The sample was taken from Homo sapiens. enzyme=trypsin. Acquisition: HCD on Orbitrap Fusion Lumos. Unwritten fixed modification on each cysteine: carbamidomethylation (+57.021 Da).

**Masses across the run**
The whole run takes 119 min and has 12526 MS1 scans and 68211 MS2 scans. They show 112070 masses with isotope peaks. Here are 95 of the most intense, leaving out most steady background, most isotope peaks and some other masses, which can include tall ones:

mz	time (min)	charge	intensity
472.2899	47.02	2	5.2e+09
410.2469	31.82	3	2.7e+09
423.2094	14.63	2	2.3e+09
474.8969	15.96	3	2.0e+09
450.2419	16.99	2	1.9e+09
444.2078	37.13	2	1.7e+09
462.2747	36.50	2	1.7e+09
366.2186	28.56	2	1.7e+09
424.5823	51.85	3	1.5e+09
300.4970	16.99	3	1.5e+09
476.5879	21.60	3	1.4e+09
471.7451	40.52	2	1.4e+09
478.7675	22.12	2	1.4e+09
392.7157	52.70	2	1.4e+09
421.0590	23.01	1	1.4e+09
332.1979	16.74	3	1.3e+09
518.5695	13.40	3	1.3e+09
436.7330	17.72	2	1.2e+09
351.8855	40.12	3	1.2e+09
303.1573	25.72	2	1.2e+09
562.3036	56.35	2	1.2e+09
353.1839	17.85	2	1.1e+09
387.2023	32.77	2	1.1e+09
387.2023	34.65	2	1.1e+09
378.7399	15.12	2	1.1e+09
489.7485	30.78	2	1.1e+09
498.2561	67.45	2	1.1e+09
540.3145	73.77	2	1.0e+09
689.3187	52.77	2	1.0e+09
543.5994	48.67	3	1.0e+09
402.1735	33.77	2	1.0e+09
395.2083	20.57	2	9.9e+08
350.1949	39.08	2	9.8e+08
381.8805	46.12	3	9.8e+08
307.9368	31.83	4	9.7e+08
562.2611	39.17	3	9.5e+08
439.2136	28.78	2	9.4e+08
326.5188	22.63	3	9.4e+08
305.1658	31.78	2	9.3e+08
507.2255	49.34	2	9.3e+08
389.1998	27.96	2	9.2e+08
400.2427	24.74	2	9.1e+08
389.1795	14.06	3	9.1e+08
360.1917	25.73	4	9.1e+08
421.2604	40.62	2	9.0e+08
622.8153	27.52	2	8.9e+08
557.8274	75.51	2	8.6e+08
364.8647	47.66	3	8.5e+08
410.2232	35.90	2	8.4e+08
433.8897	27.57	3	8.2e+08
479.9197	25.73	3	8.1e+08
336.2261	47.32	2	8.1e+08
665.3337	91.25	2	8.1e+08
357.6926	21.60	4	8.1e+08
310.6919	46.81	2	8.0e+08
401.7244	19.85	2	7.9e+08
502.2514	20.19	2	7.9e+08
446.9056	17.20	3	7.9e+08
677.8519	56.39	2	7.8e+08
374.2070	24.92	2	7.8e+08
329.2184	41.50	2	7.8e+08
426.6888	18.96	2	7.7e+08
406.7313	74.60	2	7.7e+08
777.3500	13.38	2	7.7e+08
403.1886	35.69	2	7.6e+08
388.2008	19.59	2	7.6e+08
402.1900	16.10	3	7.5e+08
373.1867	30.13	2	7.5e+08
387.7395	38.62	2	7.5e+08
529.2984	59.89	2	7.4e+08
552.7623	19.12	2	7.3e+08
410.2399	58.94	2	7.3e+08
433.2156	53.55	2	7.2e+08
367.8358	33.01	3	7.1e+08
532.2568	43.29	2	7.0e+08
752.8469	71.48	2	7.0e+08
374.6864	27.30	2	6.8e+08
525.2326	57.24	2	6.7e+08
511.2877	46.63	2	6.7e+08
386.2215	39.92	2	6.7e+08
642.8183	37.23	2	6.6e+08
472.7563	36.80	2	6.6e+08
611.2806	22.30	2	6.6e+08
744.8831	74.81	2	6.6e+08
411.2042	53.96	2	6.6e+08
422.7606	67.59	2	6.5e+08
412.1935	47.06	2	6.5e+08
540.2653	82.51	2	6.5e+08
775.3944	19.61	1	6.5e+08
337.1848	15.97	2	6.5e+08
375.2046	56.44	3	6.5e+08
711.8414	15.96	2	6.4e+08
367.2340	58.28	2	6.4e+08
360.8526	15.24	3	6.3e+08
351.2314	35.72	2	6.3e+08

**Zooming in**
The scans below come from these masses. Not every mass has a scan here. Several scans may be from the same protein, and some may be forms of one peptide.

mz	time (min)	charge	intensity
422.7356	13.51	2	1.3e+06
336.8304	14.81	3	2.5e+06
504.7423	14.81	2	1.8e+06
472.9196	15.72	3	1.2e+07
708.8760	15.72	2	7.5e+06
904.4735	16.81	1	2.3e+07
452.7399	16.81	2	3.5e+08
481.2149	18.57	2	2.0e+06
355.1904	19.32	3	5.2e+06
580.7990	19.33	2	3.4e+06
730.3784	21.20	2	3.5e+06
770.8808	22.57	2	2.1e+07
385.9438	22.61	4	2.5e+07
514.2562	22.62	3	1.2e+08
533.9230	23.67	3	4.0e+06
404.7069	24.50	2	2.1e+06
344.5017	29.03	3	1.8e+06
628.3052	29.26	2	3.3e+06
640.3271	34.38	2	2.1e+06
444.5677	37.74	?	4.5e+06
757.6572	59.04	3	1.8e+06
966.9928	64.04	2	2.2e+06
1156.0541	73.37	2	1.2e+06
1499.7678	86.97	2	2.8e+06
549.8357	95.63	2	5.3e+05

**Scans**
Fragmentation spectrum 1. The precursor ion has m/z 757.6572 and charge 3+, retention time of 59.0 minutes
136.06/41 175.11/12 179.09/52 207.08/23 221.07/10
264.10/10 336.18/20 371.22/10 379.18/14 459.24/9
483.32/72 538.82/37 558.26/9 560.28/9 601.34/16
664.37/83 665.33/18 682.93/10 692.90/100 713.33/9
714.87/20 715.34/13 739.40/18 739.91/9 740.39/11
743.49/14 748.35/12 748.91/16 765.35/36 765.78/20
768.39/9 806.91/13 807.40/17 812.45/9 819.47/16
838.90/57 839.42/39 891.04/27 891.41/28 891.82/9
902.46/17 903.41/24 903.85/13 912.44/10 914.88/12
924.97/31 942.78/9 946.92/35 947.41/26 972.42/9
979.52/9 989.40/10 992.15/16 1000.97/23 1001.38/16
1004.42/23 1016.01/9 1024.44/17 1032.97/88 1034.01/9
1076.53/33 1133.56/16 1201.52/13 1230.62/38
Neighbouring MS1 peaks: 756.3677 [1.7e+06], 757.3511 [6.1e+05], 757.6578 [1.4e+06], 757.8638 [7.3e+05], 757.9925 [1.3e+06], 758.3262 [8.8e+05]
Suggested sequence: (carb)-YGDSEFTVQSTTGHCVHM(ox)R
Estimated confidence: 30%
From: Heterogeneous nuclear ribonucleoprotein F (HNRNPF, P52597), if the peptide is right
Explained peaks:
- y18^2, 1032.97
- y14^2, 838.90
- y14^2 M+1, 839.42
- y13^2, 765.35
- y16^2, 946.92
- y16^2 M+1, 947.41
- y15^2, 903.41
- b1, 207.08
- y17^2, 1004.42
- y18-NH3^2, 1024.44
- y10, 1201.52
- b2, 264.10
- y4, 558.26

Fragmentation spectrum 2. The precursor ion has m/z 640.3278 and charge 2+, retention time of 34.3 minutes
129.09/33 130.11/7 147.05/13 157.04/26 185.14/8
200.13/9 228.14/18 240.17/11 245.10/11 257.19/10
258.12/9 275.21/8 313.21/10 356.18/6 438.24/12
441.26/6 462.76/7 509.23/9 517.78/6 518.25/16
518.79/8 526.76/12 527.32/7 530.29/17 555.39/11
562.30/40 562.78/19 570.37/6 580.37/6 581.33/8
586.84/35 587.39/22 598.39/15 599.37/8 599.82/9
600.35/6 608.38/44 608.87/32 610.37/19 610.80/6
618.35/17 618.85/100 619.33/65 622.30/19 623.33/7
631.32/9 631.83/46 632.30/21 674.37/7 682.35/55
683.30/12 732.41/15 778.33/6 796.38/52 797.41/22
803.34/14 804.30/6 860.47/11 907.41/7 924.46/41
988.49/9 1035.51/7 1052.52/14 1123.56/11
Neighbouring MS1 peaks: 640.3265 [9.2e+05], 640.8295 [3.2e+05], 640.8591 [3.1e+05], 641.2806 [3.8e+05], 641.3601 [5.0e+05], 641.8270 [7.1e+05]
Suggested sequence: (carb)-LAQKNPM(ox)YQK
Estimated confidence: 80%
From: Splicing factor, proline- and glutamine-rich (SFPQ, P23246), if the peptide is right
Explained peaks:
- y5, 682.35
- y6, 796.38
- parent-NH3^2, 631.83
- y7, 924.46
- y9^2, 562.30
- b2, 228.14
- y9-CH4SO^2, 530.29
- y8-NH3^2, 518.25
- y8, 1052.52
- y3, 438.24
- y8^2, 526.76
- y9, 1123.56
- y7-CH4SO, 860.47
- b8-NH3, 988.49
- parent-H2O^2, 631.32
- b5-NH3, 581.33
- y7-NH3, 907.41
- y8-NH3, 1035.51
- b3, 356.18

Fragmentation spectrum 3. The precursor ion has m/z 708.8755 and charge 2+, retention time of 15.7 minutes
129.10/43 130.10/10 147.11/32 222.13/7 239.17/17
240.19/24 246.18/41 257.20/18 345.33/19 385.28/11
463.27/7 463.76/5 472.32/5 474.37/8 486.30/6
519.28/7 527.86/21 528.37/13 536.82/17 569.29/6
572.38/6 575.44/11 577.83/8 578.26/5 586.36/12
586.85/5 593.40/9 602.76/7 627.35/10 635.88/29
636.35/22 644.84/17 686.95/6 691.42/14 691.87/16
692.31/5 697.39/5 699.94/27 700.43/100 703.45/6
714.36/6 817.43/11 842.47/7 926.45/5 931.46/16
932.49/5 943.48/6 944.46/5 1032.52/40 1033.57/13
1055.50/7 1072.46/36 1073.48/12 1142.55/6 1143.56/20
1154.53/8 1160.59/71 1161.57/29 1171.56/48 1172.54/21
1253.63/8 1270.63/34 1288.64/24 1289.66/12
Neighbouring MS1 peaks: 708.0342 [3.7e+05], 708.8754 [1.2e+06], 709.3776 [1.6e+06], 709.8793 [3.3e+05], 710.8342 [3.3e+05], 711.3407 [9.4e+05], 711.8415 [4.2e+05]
Suggested sequence: KQQTNNQTEVVK
Estimated confidence: 99%
From: DBIRD complex subunit ZNF326 (ZNF326, Q5BKZ1)
Explained peaks:
- y10, 1160.59
- b10, 1171.56
- y2, 246.18
- y9, 1032.52
- b11, 1270.63
- y1, 147.11
- y11, 1288.64
- y10-NH3, 1143.56
- y11^2, 644.84
- y8, 931.46
- y7, 817.43
- b10-NH3, 1154.53
- b11-NH3, 1253.63
- b9-NH3, 1055.50
- y10-H2O, 1142.55
- b6, 714.36
- b8, 943.48
- b8-NH3, 926.45

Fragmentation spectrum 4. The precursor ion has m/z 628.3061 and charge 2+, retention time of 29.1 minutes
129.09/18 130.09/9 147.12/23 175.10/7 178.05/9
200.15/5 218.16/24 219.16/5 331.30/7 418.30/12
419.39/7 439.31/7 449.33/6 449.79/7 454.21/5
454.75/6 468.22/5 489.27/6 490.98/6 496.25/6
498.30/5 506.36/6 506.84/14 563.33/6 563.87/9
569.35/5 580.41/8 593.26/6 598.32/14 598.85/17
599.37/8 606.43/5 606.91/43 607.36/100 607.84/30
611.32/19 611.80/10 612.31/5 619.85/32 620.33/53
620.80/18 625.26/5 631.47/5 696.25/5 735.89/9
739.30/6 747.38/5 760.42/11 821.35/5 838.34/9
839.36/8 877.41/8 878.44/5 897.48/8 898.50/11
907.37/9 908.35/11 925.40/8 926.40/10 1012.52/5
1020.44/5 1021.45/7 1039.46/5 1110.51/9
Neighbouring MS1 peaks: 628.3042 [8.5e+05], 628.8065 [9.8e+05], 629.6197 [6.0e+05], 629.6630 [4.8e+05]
Suggested sequence: (carb)-SNNHENVSLAK
Estimated confidence: 80%
From: YTH domain-containing protein 1 (YTHDC1, Q96MU7), if the peptide is right
Explained peaks:
- y2, 218.16
- y1, 147.12
- y7, 760.42
- b8-NH3, 908.35
- b8 M+1, 926.40
- y1-NH3, 130.09
- b7, 838.34
- b8-H2O, 907.37
- y8, 897.48
- b8, 925.40
- b9-NH3, 1021.45
- b6, 739.30
- b9-H2O, 1020.44
- b8-H2O^2, 454.21
- b5, 625.26
- y2-H2O, 200.15
- b7-NH3, 821.35

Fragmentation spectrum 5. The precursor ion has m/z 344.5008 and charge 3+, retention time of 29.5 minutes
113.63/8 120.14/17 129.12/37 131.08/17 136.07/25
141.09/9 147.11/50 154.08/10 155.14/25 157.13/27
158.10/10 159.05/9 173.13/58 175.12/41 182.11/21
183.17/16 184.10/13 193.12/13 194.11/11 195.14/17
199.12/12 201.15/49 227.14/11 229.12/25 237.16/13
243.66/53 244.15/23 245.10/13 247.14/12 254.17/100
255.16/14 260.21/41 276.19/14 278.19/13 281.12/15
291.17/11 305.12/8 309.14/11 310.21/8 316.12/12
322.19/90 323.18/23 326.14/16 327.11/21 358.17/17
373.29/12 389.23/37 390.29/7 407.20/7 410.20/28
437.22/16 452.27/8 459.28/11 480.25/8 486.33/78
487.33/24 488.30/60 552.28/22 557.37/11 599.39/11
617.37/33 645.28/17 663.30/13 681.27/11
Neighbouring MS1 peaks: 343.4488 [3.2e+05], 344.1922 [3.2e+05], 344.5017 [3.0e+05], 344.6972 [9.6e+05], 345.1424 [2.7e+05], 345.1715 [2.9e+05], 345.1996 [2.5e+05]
Suggested sequence: RPPEDDFR
Estimated confidence: 99%
From: RNA-binding protein 12B (RBM12B, Q8IXT5)
Explained peaks:
- b2, 254.17
- y2, 322.19
- y1, 175.12
- a1, 129.12
- y3, 437.22
- y5-H2O, 663.30
- y5, 681.27
- y1-NH3, 158.10
- b4, 480.25
- a4, 452.27

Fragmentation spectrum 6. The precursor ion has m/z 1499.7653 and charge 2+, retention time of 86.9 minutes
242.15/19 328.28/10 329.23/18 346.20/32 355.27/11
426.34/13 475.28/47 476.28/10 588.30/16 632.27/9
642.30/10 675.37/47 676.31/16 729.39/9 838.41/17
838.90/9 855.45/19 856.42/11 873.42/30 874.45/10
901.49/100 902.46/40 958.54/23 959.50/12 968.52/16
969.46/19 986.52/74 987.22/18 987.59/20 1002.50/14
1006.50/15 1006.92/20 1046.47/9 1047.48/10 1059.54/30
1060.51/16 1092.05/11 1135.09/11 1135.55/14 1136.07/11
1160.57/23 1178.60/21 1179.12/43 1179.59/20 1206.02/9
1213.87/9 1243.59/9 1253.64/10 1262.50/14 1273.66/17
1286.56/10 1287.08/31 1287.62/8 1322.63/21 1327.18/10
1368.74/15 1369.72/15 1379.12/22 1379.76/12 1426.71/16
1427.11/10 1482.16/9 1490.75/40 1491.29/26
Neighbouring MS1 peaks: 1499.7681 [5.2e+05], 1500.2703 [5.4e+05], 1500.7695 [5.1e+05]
Suggested sequence: IQIASESSGIPERPCVLTGTPESIEQAK isolated at M+1
Estimated confidence: 90%
From: Far upstream element-binding protein 3 (FUBP3, Q96I24)
Explained peaks:
- y8, 901.49
- b10, 986.52
- y6, 675.37
- y22^2 M+1, 1179.12
- parent-NH3^2, 1490.75
- y3, 346.20
- y10, 1059.54
- b9, 873.42
- y11, 1160.57
- a10, 958.54
- y22^2, 1178.60
- b2, 242.15
- b10-NH3, 969.46
- b9-H2O, 855.45
- y12, 1273.66
- b10-H2O, 968.52
- y18^2, 1006.50
- b13, 1368.74
- y26-H2O^2, 1369.72
- y9, 1002.50
- b9-NH3, 856.42
- y21^2, 1135.09
- b24-NH3^2, 1253.64
- b7, 729.39

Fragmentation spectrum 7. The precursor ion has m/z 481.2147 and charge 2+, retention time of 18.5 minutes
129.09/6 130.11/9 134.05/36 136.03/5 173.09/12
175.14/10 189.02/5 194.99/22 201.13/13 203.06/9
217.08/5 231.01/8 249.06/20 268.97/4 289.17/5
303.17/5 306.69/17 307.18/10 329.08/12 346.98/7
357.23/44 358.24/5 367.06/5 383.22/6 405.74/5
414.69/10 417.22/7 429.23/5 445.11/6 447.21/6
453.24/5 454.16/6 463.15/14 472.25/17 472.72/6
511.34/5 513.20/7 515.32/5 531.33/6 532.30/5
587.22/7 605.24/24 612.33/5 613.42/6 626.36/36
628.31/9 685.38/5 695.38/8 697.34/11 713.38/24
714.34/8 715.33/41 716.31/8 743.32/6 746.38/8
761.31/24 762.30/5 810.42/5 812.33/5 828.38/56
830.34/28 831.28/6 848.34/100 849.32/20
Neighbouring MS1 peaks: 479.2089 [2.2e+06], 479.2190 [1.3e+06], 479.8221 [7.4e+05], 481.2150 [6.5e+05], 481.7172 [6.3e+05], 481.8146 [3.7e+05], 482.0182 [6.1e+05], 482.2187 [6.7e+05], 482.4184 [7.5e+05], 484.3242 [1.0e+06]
Suggested sequence: ISRPGDSDD
Estimated confidence: 98%
From: Heterogeneous nuclear ribonucleoprotein L (HNRNPL, P14866)
Explained peaks:
- y8, 848.34
- b8, 828.38
- b3, 357.23
- y1, 134.05
- y8-H2O, 830.34
- y7, 761.31
- b7, 713.38
- b2, 201.13
- b8^2, 414.69
- b7-H2O, 695.38
- y6-H2O, 587.22
- y7-H2O, 743.32
- parent-NH3^2, 472.72
- a7, 685.38

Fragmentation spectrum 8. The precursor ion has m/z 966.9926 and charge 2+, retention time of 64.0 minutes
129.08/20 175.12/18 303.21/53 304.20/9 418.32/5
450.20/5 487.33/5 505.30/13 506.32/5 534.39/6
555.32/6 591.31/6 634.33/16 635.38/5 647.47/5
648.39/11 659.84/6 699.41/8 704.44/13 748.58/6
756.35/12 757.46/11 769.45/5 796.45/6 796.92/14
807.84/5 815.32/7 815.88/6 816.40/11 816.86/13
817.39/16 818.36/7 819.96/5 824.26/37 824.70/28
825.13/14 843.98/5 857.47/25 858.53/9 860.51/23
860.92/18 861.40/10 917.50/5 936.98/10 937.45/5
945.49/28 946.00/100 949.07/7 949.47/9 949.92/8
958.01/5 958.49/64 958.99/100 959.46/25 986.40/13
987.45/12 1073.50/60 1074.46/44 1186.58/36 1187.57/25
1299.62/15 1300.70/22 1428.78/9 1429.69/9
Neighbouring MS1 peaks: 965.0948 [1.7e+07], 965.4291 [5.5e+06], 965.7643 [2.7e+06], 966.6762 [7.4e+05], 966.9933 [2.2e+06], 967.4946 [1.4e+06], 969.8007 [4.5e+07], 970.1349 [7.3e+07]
Suggested sequence: none found

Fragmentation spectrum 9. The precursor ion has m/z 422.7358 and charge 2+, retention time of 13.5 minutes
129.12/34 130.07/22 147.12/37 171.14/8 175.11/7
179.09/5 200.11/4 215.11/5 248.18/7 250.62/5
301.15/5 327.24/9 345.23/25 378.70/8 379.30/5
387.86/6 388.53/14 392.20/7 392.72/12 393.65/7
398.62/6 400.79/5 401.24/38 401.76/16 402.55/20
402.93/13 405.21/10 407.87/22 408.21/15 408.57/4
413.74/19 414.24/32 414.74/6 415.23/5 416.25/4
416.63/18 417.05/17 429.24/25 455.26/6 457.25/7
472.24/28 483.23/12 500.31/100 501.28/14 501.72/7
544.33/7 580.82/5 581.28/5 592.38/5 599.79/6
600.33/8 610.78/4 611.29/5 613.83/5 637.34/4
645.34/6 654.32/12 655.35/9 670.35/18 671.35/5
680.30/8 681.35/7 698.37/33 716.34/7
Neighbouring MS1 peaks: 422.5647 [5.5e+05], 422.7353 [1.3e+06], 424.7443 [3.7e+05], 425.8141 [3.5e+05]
Suggested sequence: KANDALGR
Estimated confidence: 98%
From: Ciliary rootlet coiled-coil protein 2 (CROCC2, H7BZ55)
Explained peaks:
- y7-H2O, 698.37
- y3, 345.23
- parent-H2O^2, 413.74
- b7, 670.35
- b5-NH3, 483.23
- y1, 175.11
- y7, 716.34
- y6, 645.34
- b4^2, 215.11
- b7 M+1, 671.35
- b5^2, 250.62
- y4, 416.25

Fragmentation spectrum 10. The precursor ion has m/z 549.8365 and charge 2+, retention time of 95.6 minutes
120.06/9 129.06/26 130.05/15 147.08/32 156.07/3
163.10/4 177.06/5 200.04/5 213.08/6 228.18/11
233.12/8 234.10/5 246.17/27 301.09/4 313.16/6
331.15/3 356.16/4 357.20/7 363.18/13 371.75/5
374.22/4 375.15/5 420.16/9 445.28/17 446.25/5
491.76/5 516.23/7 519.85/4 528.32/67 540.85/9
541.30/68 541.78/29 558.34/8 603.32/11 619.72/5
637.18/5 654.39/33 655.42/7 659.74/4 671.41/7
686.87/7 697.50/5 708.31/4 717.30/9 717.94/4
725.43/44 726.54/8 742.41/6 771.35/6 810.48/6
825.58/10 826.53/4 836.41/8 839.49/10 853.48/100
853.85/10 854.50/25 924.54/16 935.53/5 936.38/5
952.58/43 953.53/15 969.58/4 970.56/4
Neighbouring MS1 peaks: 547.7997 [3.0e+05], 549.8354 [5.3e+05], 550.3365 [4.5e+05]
Suggested sequence: (carb)-IRDILAQVK
Estimated confidence: 65%
From: Insulin-like growth factor 2 mRNA-binding protein 1 (IGF2BP1, Q9NZI8) (or a close relative), if the peptide is right
Explained peaks:
- b7, 853.48
- b4, 541.30
- b6, 725.43
- b8, 952.58
- b5, 654.39
- b7 M+1, 854.50
- y4, 445.28
- y8-H2O, 924.54
- b8-NH3, 935.53

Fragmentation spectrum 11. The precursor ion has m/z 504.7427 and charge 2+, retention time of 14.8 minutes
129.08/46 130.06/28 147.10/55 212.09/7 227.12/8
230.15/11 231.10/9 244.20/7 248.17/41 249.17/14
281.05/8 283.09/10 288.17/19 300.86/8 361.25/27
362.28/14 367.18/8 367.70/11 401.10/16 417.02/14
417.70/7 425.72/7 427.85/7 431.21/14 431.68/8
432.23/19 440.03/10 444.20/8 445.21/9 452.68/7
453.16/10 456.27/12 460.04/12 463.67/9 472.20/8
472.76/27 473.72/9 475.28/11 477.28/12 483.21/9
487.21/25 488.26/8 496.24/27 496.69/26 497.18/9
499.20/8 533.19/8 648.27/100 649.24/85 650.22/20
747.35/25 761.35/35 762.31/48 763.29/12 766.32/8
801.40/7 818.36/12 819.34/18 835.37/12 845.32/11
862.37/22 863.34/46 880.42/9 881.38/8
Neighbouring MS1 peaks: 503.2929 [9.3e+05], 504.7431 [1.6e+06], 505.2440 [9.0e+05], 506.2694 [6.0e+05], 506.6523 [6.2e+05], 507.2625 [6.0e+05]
Suggested sequence: SRECDITK
Estimated confidence: 90%
From: Peptidyl-prolyl cis-trans isomerase G (PPIG, Q13427)
Explained peaks:
- y2, 248.17
- b6, 761.35
- parent-NH3^2, 496.24
- y3, 361.25
- y6-H2O, 747.35
- b7, 862.37
- y2-H2O, 230.15
- b7-NH3, 845.32
- b7^2, 431.68
- b2-NH3, 227.12

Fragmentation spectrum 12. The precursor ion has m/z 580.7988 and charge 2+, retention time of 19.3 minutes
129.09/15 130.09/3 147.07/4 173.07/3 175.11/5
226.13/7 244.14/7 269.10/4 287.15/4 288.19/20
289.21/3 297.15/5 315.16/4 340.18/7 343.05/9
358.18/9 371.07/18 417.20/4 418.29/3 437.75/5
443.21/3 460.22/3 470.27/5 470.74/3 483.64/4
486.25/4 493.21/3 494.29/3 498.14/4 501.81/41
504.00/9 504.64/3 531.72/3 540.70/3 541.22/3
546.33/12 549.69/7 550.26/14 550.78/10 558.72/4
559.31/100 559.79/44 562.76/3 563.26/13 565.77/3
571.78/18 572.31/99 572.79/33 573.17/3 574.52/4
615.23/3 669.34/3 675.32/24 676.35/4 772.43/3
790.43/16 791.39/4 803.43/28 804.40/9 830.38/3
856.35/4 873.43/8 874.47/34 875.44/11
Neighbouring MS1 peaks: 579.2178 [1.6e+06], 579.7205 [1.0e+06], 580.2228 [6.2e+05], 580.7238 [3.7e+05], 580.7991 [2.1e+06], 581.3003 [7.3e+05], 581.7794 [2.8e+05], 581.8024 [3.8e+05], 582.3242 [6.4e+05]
Suggested sequence: (carb)-DKAKEEELR
Estimated confidence: 75%
Not ruled out: DK(carb)AKEEELR, probability 5%
From: KH domain-containing, RNA-binding, signal transduction-associated protein 1 (KHDRBS1, Q07666) (or a close relative), if the peptide is right
Explained peaks, assuming the first:
- parent-NH3^2, 572.31
- y7, 874.47
- y6, 803.43
- y5, 675.32
- y2, 288.19
- parent-H2O^2, 571.78
- b3, 358.18
- b7, 873.43
- b3-H2O, 340.18
- y7^2, 437.75
- b7-NH3, 856.35

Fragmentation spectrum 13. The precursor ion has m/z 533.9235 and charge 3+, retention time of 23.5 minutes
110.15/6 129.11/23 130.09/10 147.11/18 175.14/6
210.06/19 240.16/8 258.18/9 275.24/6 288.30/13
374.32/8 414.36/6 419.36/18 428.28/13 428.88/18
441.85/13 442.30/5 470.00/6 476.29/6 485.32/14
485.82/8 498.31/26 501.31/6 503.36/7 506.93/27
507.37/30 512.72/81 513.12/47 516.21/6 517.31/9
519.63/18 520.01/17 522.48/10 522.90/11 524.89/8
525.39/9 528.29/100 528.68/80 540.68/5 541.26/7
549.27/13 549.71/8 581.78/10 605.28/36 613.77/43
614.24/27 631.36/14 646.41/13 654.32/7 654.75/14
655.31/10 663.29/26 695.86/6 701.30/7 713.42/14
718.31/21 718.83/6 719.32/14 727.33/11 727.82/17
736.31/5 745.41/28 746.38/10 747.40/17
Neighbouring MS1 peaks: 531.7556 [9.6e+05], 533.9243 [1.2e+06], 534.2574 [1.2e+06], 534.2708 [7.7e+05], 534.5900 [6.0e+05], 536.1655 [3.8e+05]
Suggested sequence: (carb)-RM(ox)EELHNQEVQK
Estimated confidence: 70%
From: Non-POU domain-containing octamer-binding protein (NONO, Q15233), if the peptide is right
Explained peaks:
- b9^2, 613.77
- b9-NH3^2, 605.28
- y6, 745.41
- b10^2, 663.29
- imm. R, 129.11
- b5, 718.31
- y1, 147.11
- b5 M+1, 719.32
- y5, 631.36
- b8^2, 549.27
- b11^2, 727.33
- y1-NH3, 130.09
- b10-H2O^2, 654.32
- b5-NH3, 701.30
- b11-NH3^2, 718.83

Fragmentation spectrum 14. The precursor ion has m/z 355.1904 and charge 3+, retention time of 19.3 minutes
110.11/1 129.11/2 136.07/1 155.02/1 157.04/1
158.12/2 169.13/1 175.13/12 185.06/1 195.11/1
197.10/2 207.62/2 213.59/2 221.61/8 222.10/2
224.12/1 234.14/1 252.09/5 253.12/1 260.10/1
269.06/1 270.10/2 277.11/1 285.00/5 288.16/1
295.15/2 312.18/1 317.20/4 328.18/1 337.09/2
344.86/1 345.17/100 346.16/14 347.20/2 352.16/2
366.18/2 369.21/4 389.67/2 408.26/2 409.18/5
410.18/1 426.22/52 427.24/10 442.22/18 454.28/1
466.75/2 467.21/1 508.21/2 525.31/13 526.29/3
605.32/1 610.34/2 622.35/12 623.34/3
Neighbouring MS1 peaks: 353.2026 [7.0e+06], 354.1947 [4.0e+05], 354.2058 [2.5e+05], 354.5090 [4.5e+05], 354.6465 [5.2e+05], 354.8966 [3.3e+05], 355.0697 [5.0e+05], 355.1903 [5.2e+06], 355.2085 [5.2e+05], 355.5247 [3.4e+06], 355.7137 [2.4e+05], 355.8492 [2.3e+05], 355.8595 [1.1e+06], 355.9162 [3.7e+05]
Suggested sequence: RMGPPVGGHR
Estimated confidence: 99%
From: Heterogeneous nuclear ribonucleoprotein L (HNRNPL, P14866)
Explained peaks:
- b3, 345.17
- y4, 426.22
- b4, 442.22
- y6, 622.35
- b4^2, 221.61
- y4-NH3, 409.18
- y3, 369.21
- y2-NH3, 295.15
- a1, 129.11
- y3-NH3, 352.16
- y6-NH3, 605.32
- y2, 312.18
- y4-NH3 M+1, 410.18

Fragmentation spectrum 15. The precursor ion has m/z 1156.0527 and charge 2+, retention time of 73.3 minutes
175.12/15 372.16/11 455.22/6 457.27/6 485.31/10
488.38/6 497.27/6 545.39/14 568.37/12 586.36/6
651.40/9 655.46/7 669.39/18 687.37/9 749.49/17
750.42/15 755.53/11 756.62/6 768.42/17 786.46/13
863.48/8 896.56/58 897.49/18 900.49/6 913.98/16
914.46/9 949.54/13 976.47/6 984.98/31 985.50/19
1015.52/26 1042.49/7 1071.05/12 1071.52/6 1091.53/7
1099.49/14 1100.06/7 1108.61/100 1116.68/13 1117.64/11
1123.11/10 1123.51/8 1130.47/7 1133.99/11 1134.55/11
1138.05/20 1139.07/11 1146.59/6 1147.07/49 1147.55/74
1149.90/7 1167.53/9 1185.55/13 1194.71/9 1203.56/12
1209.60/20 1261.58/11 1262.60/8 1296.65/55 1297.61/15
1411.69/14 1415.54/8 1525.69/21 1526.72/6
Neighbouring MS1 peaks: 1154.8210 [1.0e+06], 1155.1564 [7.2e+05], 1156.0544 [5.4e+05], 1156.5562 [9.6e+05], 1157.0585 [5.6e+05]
Suggested sequence: IGGDAATTVNN(deam)STPDFGFGGQKR
Estimated confidence: 75%
Not ruled out: IGGDAATTVNNSTPDFGFGGQ(deam)KR, probability 10%
From: Far upstream element-binding protein 2 (KHSRP, Q92945)
Explained peaks, assuming the first:
- parent-NH3^2, 1147.55
- y12, 1296.65
- parent-H2O^2, 1147.07
- y19^2, 984.98
- y14, 1525.69
- y11, 1209.60
- y1, 175.12
- y13, 1411.69
- y22^2, 1099.49
- b13-H2O, 1185.55
- b13, 1203.56
- y10-NH3, 1091.53
- y20^2, 1042.49
- y19-NH3^2, 976.47
- y14 M+1, 1526.72

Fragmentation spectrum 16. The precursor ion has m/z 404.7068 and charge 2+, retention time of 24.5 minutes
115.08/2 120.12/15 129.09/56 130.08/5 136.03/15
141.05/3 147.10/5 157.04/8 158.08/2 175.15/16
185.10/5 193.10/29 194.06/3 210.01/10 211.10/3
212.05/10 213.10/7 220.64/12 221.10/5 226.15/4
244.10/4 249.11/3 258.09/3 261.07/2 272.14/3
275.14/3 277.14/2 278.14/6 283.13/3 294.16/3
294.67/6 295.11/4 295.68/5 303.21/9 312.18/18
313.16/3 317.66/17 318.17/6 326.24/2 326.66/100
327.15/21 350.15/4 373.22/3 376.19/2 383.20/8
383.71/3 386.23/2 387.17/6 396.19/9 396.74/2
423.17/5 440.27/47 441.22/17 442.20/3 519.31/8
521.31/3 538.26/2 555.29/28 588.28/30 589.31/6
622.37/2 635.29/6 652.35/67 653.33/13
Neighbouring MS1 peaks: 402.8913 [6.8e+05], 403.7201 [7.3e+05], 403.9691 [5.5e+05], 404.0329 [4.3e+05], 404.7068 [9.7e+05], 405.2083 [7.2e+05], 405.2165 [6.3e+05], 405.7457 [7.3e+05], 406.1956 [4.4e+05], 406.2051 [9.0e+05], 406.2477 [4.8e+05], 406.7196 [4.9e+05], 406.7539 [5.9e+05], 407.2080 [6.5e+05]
Suggested sequence: GVPNEHR
Estimated confidence: 99%
From: Specifically androgen-regulated gene protein (SARG, Q9BW04)
Explained peaks:
- y5^2, 326.66
- y2, 312.18
- y3, 441.22
- b6^2, 317.66
- parent-NH3^2, 396.19
- y4^2, 278.14
- y5-NH3, 635.29
- a3, 226.15
- y6^2, 376.19

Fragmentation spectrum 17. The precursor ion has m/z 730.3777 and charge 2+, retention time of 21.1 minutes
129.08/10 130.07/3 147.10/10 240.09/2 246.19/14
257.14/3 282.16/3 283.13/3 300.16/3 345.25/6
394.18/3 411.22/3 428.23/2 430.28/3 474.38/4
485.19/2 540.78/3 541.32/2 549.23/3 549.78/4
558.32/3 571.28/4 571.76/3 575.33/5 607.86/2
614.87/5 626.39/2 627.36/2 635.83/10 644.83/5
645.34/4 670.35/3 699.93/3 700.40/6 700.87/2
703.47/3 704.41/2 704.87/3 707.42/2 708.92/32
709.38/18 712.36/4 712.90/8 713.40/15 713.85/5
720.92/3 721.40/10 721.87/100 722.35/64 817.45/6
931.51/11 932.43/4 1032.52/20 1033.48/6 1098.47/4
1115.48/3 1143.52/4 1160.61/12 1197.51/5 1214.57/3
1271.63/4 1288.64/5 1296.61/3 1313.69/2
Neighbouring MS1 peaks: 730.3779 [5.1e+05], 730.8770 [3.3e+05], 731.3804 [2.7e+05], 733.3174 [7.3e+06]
Relative to scan 3, the neutral mass is about 43.00 Da heavier. The peaks in common include scan 3's y2, y7, y9, y10 and y11. Shifted by that mass: scan 3's b10 to 1214.57.
Suggested sequence: (carb)-KQQTNNQTEVVK
Estimated confidence: 90%
From: DBIRD complex subunit ZNF326 (ZNF326, Q5BKZ1)
Explained peaks:
- parent-NH3^2, 721.87
- y9, 1032.52
- y2, 246.19
- y10, 1160.61
- y8, 931.51
- y11-H2O^2, 635.83
- parent-H2O^2, 721.40
- y3, 345.25
- y7, 817.45
- y11, 1288.64
- y5, 575.33
- y11^2, 644.83
- b10-NH3, 1197.51
- b9-NH3, 1098.47
- y11-NH3, 1271.63
- y10-NH3, 1143.52
- b2, 300.16
- b9, 1115.48
- b2-NH3, 283.13
- y5-NH3, 558.32
- b11-NH3, 1296.61
- b10, 1214.57
- b9-H2O^2, 549.23
- b2-H2O, 282.16
- b3, 428.23
- b11, 1313.69

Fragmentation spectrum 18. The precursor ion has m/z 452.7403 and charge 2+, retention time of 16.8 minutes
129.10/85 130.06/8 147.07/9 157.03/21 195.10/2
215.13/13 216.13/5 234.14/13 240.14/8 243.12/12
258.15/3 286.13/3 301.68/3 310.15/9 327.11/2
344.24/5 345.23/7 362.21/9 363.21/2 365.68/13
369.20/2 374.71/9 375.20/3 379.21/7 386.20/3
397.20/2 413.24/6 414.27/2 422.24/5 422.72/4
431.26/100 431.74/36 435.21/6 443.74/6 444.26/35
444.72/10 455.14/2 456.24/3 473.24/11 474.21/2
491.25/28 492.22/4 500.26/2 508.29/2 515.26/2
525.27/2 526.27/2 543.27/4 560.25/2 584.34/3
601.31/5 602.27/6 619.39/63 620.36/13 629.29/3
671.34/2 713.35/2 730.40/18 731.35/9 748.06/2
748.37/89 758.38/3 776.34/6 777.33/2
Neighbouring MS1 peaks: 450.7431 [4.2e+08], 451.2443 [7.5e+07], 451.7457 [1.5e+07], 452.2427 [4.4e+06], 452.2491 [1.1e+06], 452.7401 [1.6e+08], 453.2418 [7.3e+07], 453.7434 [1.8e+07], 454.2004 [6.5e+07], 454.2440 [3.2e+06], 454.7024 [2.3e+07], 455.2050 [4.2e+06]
Suggested sequence: (carb)-IEKEQSK
Estimated confidence: 85%
From: Heterogeneous nuclear ribonucleoproteins C1/C2 (HNRNPC, P07910) (or a close relative)
Explained peaks:
- y6, 748.37
- a1, 129.10
- y4, 491.25
- y6-H2O, 730.40
- y6-H2O^2, 365.68
- y2, 234.14
- y4-H2O, 473.24
- y3, 362.21
- y6-NH3, 731.35
- y6^2, 374.71
- parent-H2O^2, 443.74
- y2-H2O, 216.13
- y5-H2O, 601.31
- b4, 543.27
- a2, 258.15
- b6, 758.38
- KEQ internal, 386.20
- b2, 286.13
- b4-NH3, 526.27
- b5, 671.34
- b4-H2O, 525.27
- y4-NH3, 474.21
- b3-NH3, 397.20

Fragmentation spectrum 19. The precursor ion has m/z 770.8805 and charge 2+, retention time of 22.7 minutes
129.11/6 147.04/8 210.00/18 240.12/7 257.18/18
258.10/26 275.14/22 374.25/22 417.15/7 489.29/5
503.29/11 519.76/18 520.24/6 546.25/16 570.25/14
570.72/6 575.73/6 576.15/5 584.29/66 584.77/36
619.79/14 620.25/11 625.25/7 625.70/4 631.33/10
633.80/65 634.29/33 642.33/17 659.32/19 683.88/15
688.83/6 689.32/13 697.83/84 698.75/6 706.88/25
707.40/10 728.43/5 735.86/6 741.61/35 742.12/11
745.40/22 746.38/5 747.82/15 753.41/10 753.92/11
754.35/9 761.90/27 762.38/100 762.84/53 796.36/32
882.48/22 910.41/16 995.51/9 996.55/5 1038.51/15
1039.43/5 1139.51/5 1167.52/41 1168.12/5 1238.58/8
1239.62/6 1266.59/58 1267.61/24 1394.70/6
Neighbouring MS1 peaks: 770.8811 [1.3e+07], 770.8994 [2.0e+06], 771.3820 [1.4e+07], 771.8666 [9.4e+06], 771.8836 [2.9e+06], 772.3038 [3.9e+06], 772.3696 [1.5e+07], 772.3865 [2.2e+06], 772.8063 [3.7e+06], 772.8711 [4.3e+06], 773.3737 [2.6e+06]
Suggested sequence: RMEELHNQEVQK
Estimated confidence: 99%
From: Non-POU domain-containing octamer-binding protein (NONO, Q15233)
Explained peaks:
- parent-NH3^2, 762.38
- b11^2, 697.83
- b10^2, 633.80
- b10, 1266.59
- b9, 1167.52
- b6, 796.36
- parent-H2O^2, 761.90
- y3, 374.25
- y7, 882.48
- y6, 745.40
- b5, 659.32
- b4, 546.25
- b7, 910.41
- b8, 1038.51
- b11-NH3^2, 689.32
- y4, 503.29
- y5, 631.33
- y8, 995.51
- a10, 1238.58
- b9-NH3^2, 575.73
- b11, 1394.70
- b11-H2O^2, 688.83

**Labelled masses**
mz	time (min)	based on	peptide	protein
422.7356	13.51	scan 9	KANDALGR	CROCC2
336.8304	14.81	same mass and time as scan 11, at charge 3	SRECDITK	PPIG
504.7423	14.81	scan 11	SRECDITK	PPIG
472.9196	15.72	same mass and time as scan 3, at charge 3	KQQTNNQTEVVK	ZNF326
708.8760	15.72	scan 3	KQQTNNQTEVVK	ZNF326
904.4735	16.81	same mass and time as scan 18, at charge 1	(carb)-IEKEQSK	HNRNPC (or a close relative)
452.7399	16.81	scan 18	(carb)-IEKEQSK	HNRNPC (or a close relative)
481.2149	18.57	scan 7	ISRPGDSDD	HNRNPL
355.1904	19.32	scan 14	RMGPPVGGHR	HNRNPL
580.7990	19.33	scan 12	(carb)-DKAKEEELR (uncertain)	KHDRBS1 (or a close relative), if the peptide is right
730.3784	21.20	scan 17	(carb)-KQQTNNQTEVVK	ZNF326
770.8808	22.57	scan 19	RMEELHNQEVQK	NONO
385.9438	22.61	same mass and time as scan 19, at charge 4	RMEELHNQEVQK	NONO
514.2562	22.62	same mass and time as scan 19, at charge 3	RMEELHNQEVQK	NONO
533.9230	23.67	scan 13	(carb)-RM(ox)EELHNQEVQK (uncertain)	NONO, if the peptide is right
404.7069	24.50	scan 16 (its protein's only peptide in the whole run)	GVPNEHR	SARG (rests on one peptide)
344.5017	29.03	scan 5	RPPEDDFR	RBM12B
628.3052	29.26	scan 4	(carb)-SNNHENVSLAK (uncertain)	YTHDC1, if the peptide is right
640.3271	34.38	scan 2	(carb)-LAQKNPM(ox)YQK (uncertain)	SFPQ, if the peptide is right
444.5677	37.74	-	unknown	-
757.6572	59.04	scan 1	(carb)-YGDSEFTVQSTTGHCVHM(ox)R (only a guess)	HNRNPF, if the peptide is right
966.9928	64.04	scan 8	unknown	-
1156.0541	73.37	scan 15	IGGDAATTVNN(deam)STPDFGFGGQKR (site uncertain)	KHSRP
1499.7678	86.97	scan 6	IQIASESSGIPERPCVLTGTPESIEQAK isolated at M+1	FUBP3
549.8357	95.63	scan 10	(carb)-IRDILAQVK (uncertain)	IGF2BP1 (or a close relative), if the peptide is right

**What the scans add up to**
- Scans 7 and 14: 2 peptides of Heterogeneous nuclear ribonucleoprotein L (HNRNPL, P14866). These scans cover residues 179-187 and 344-353 of its 589 residues.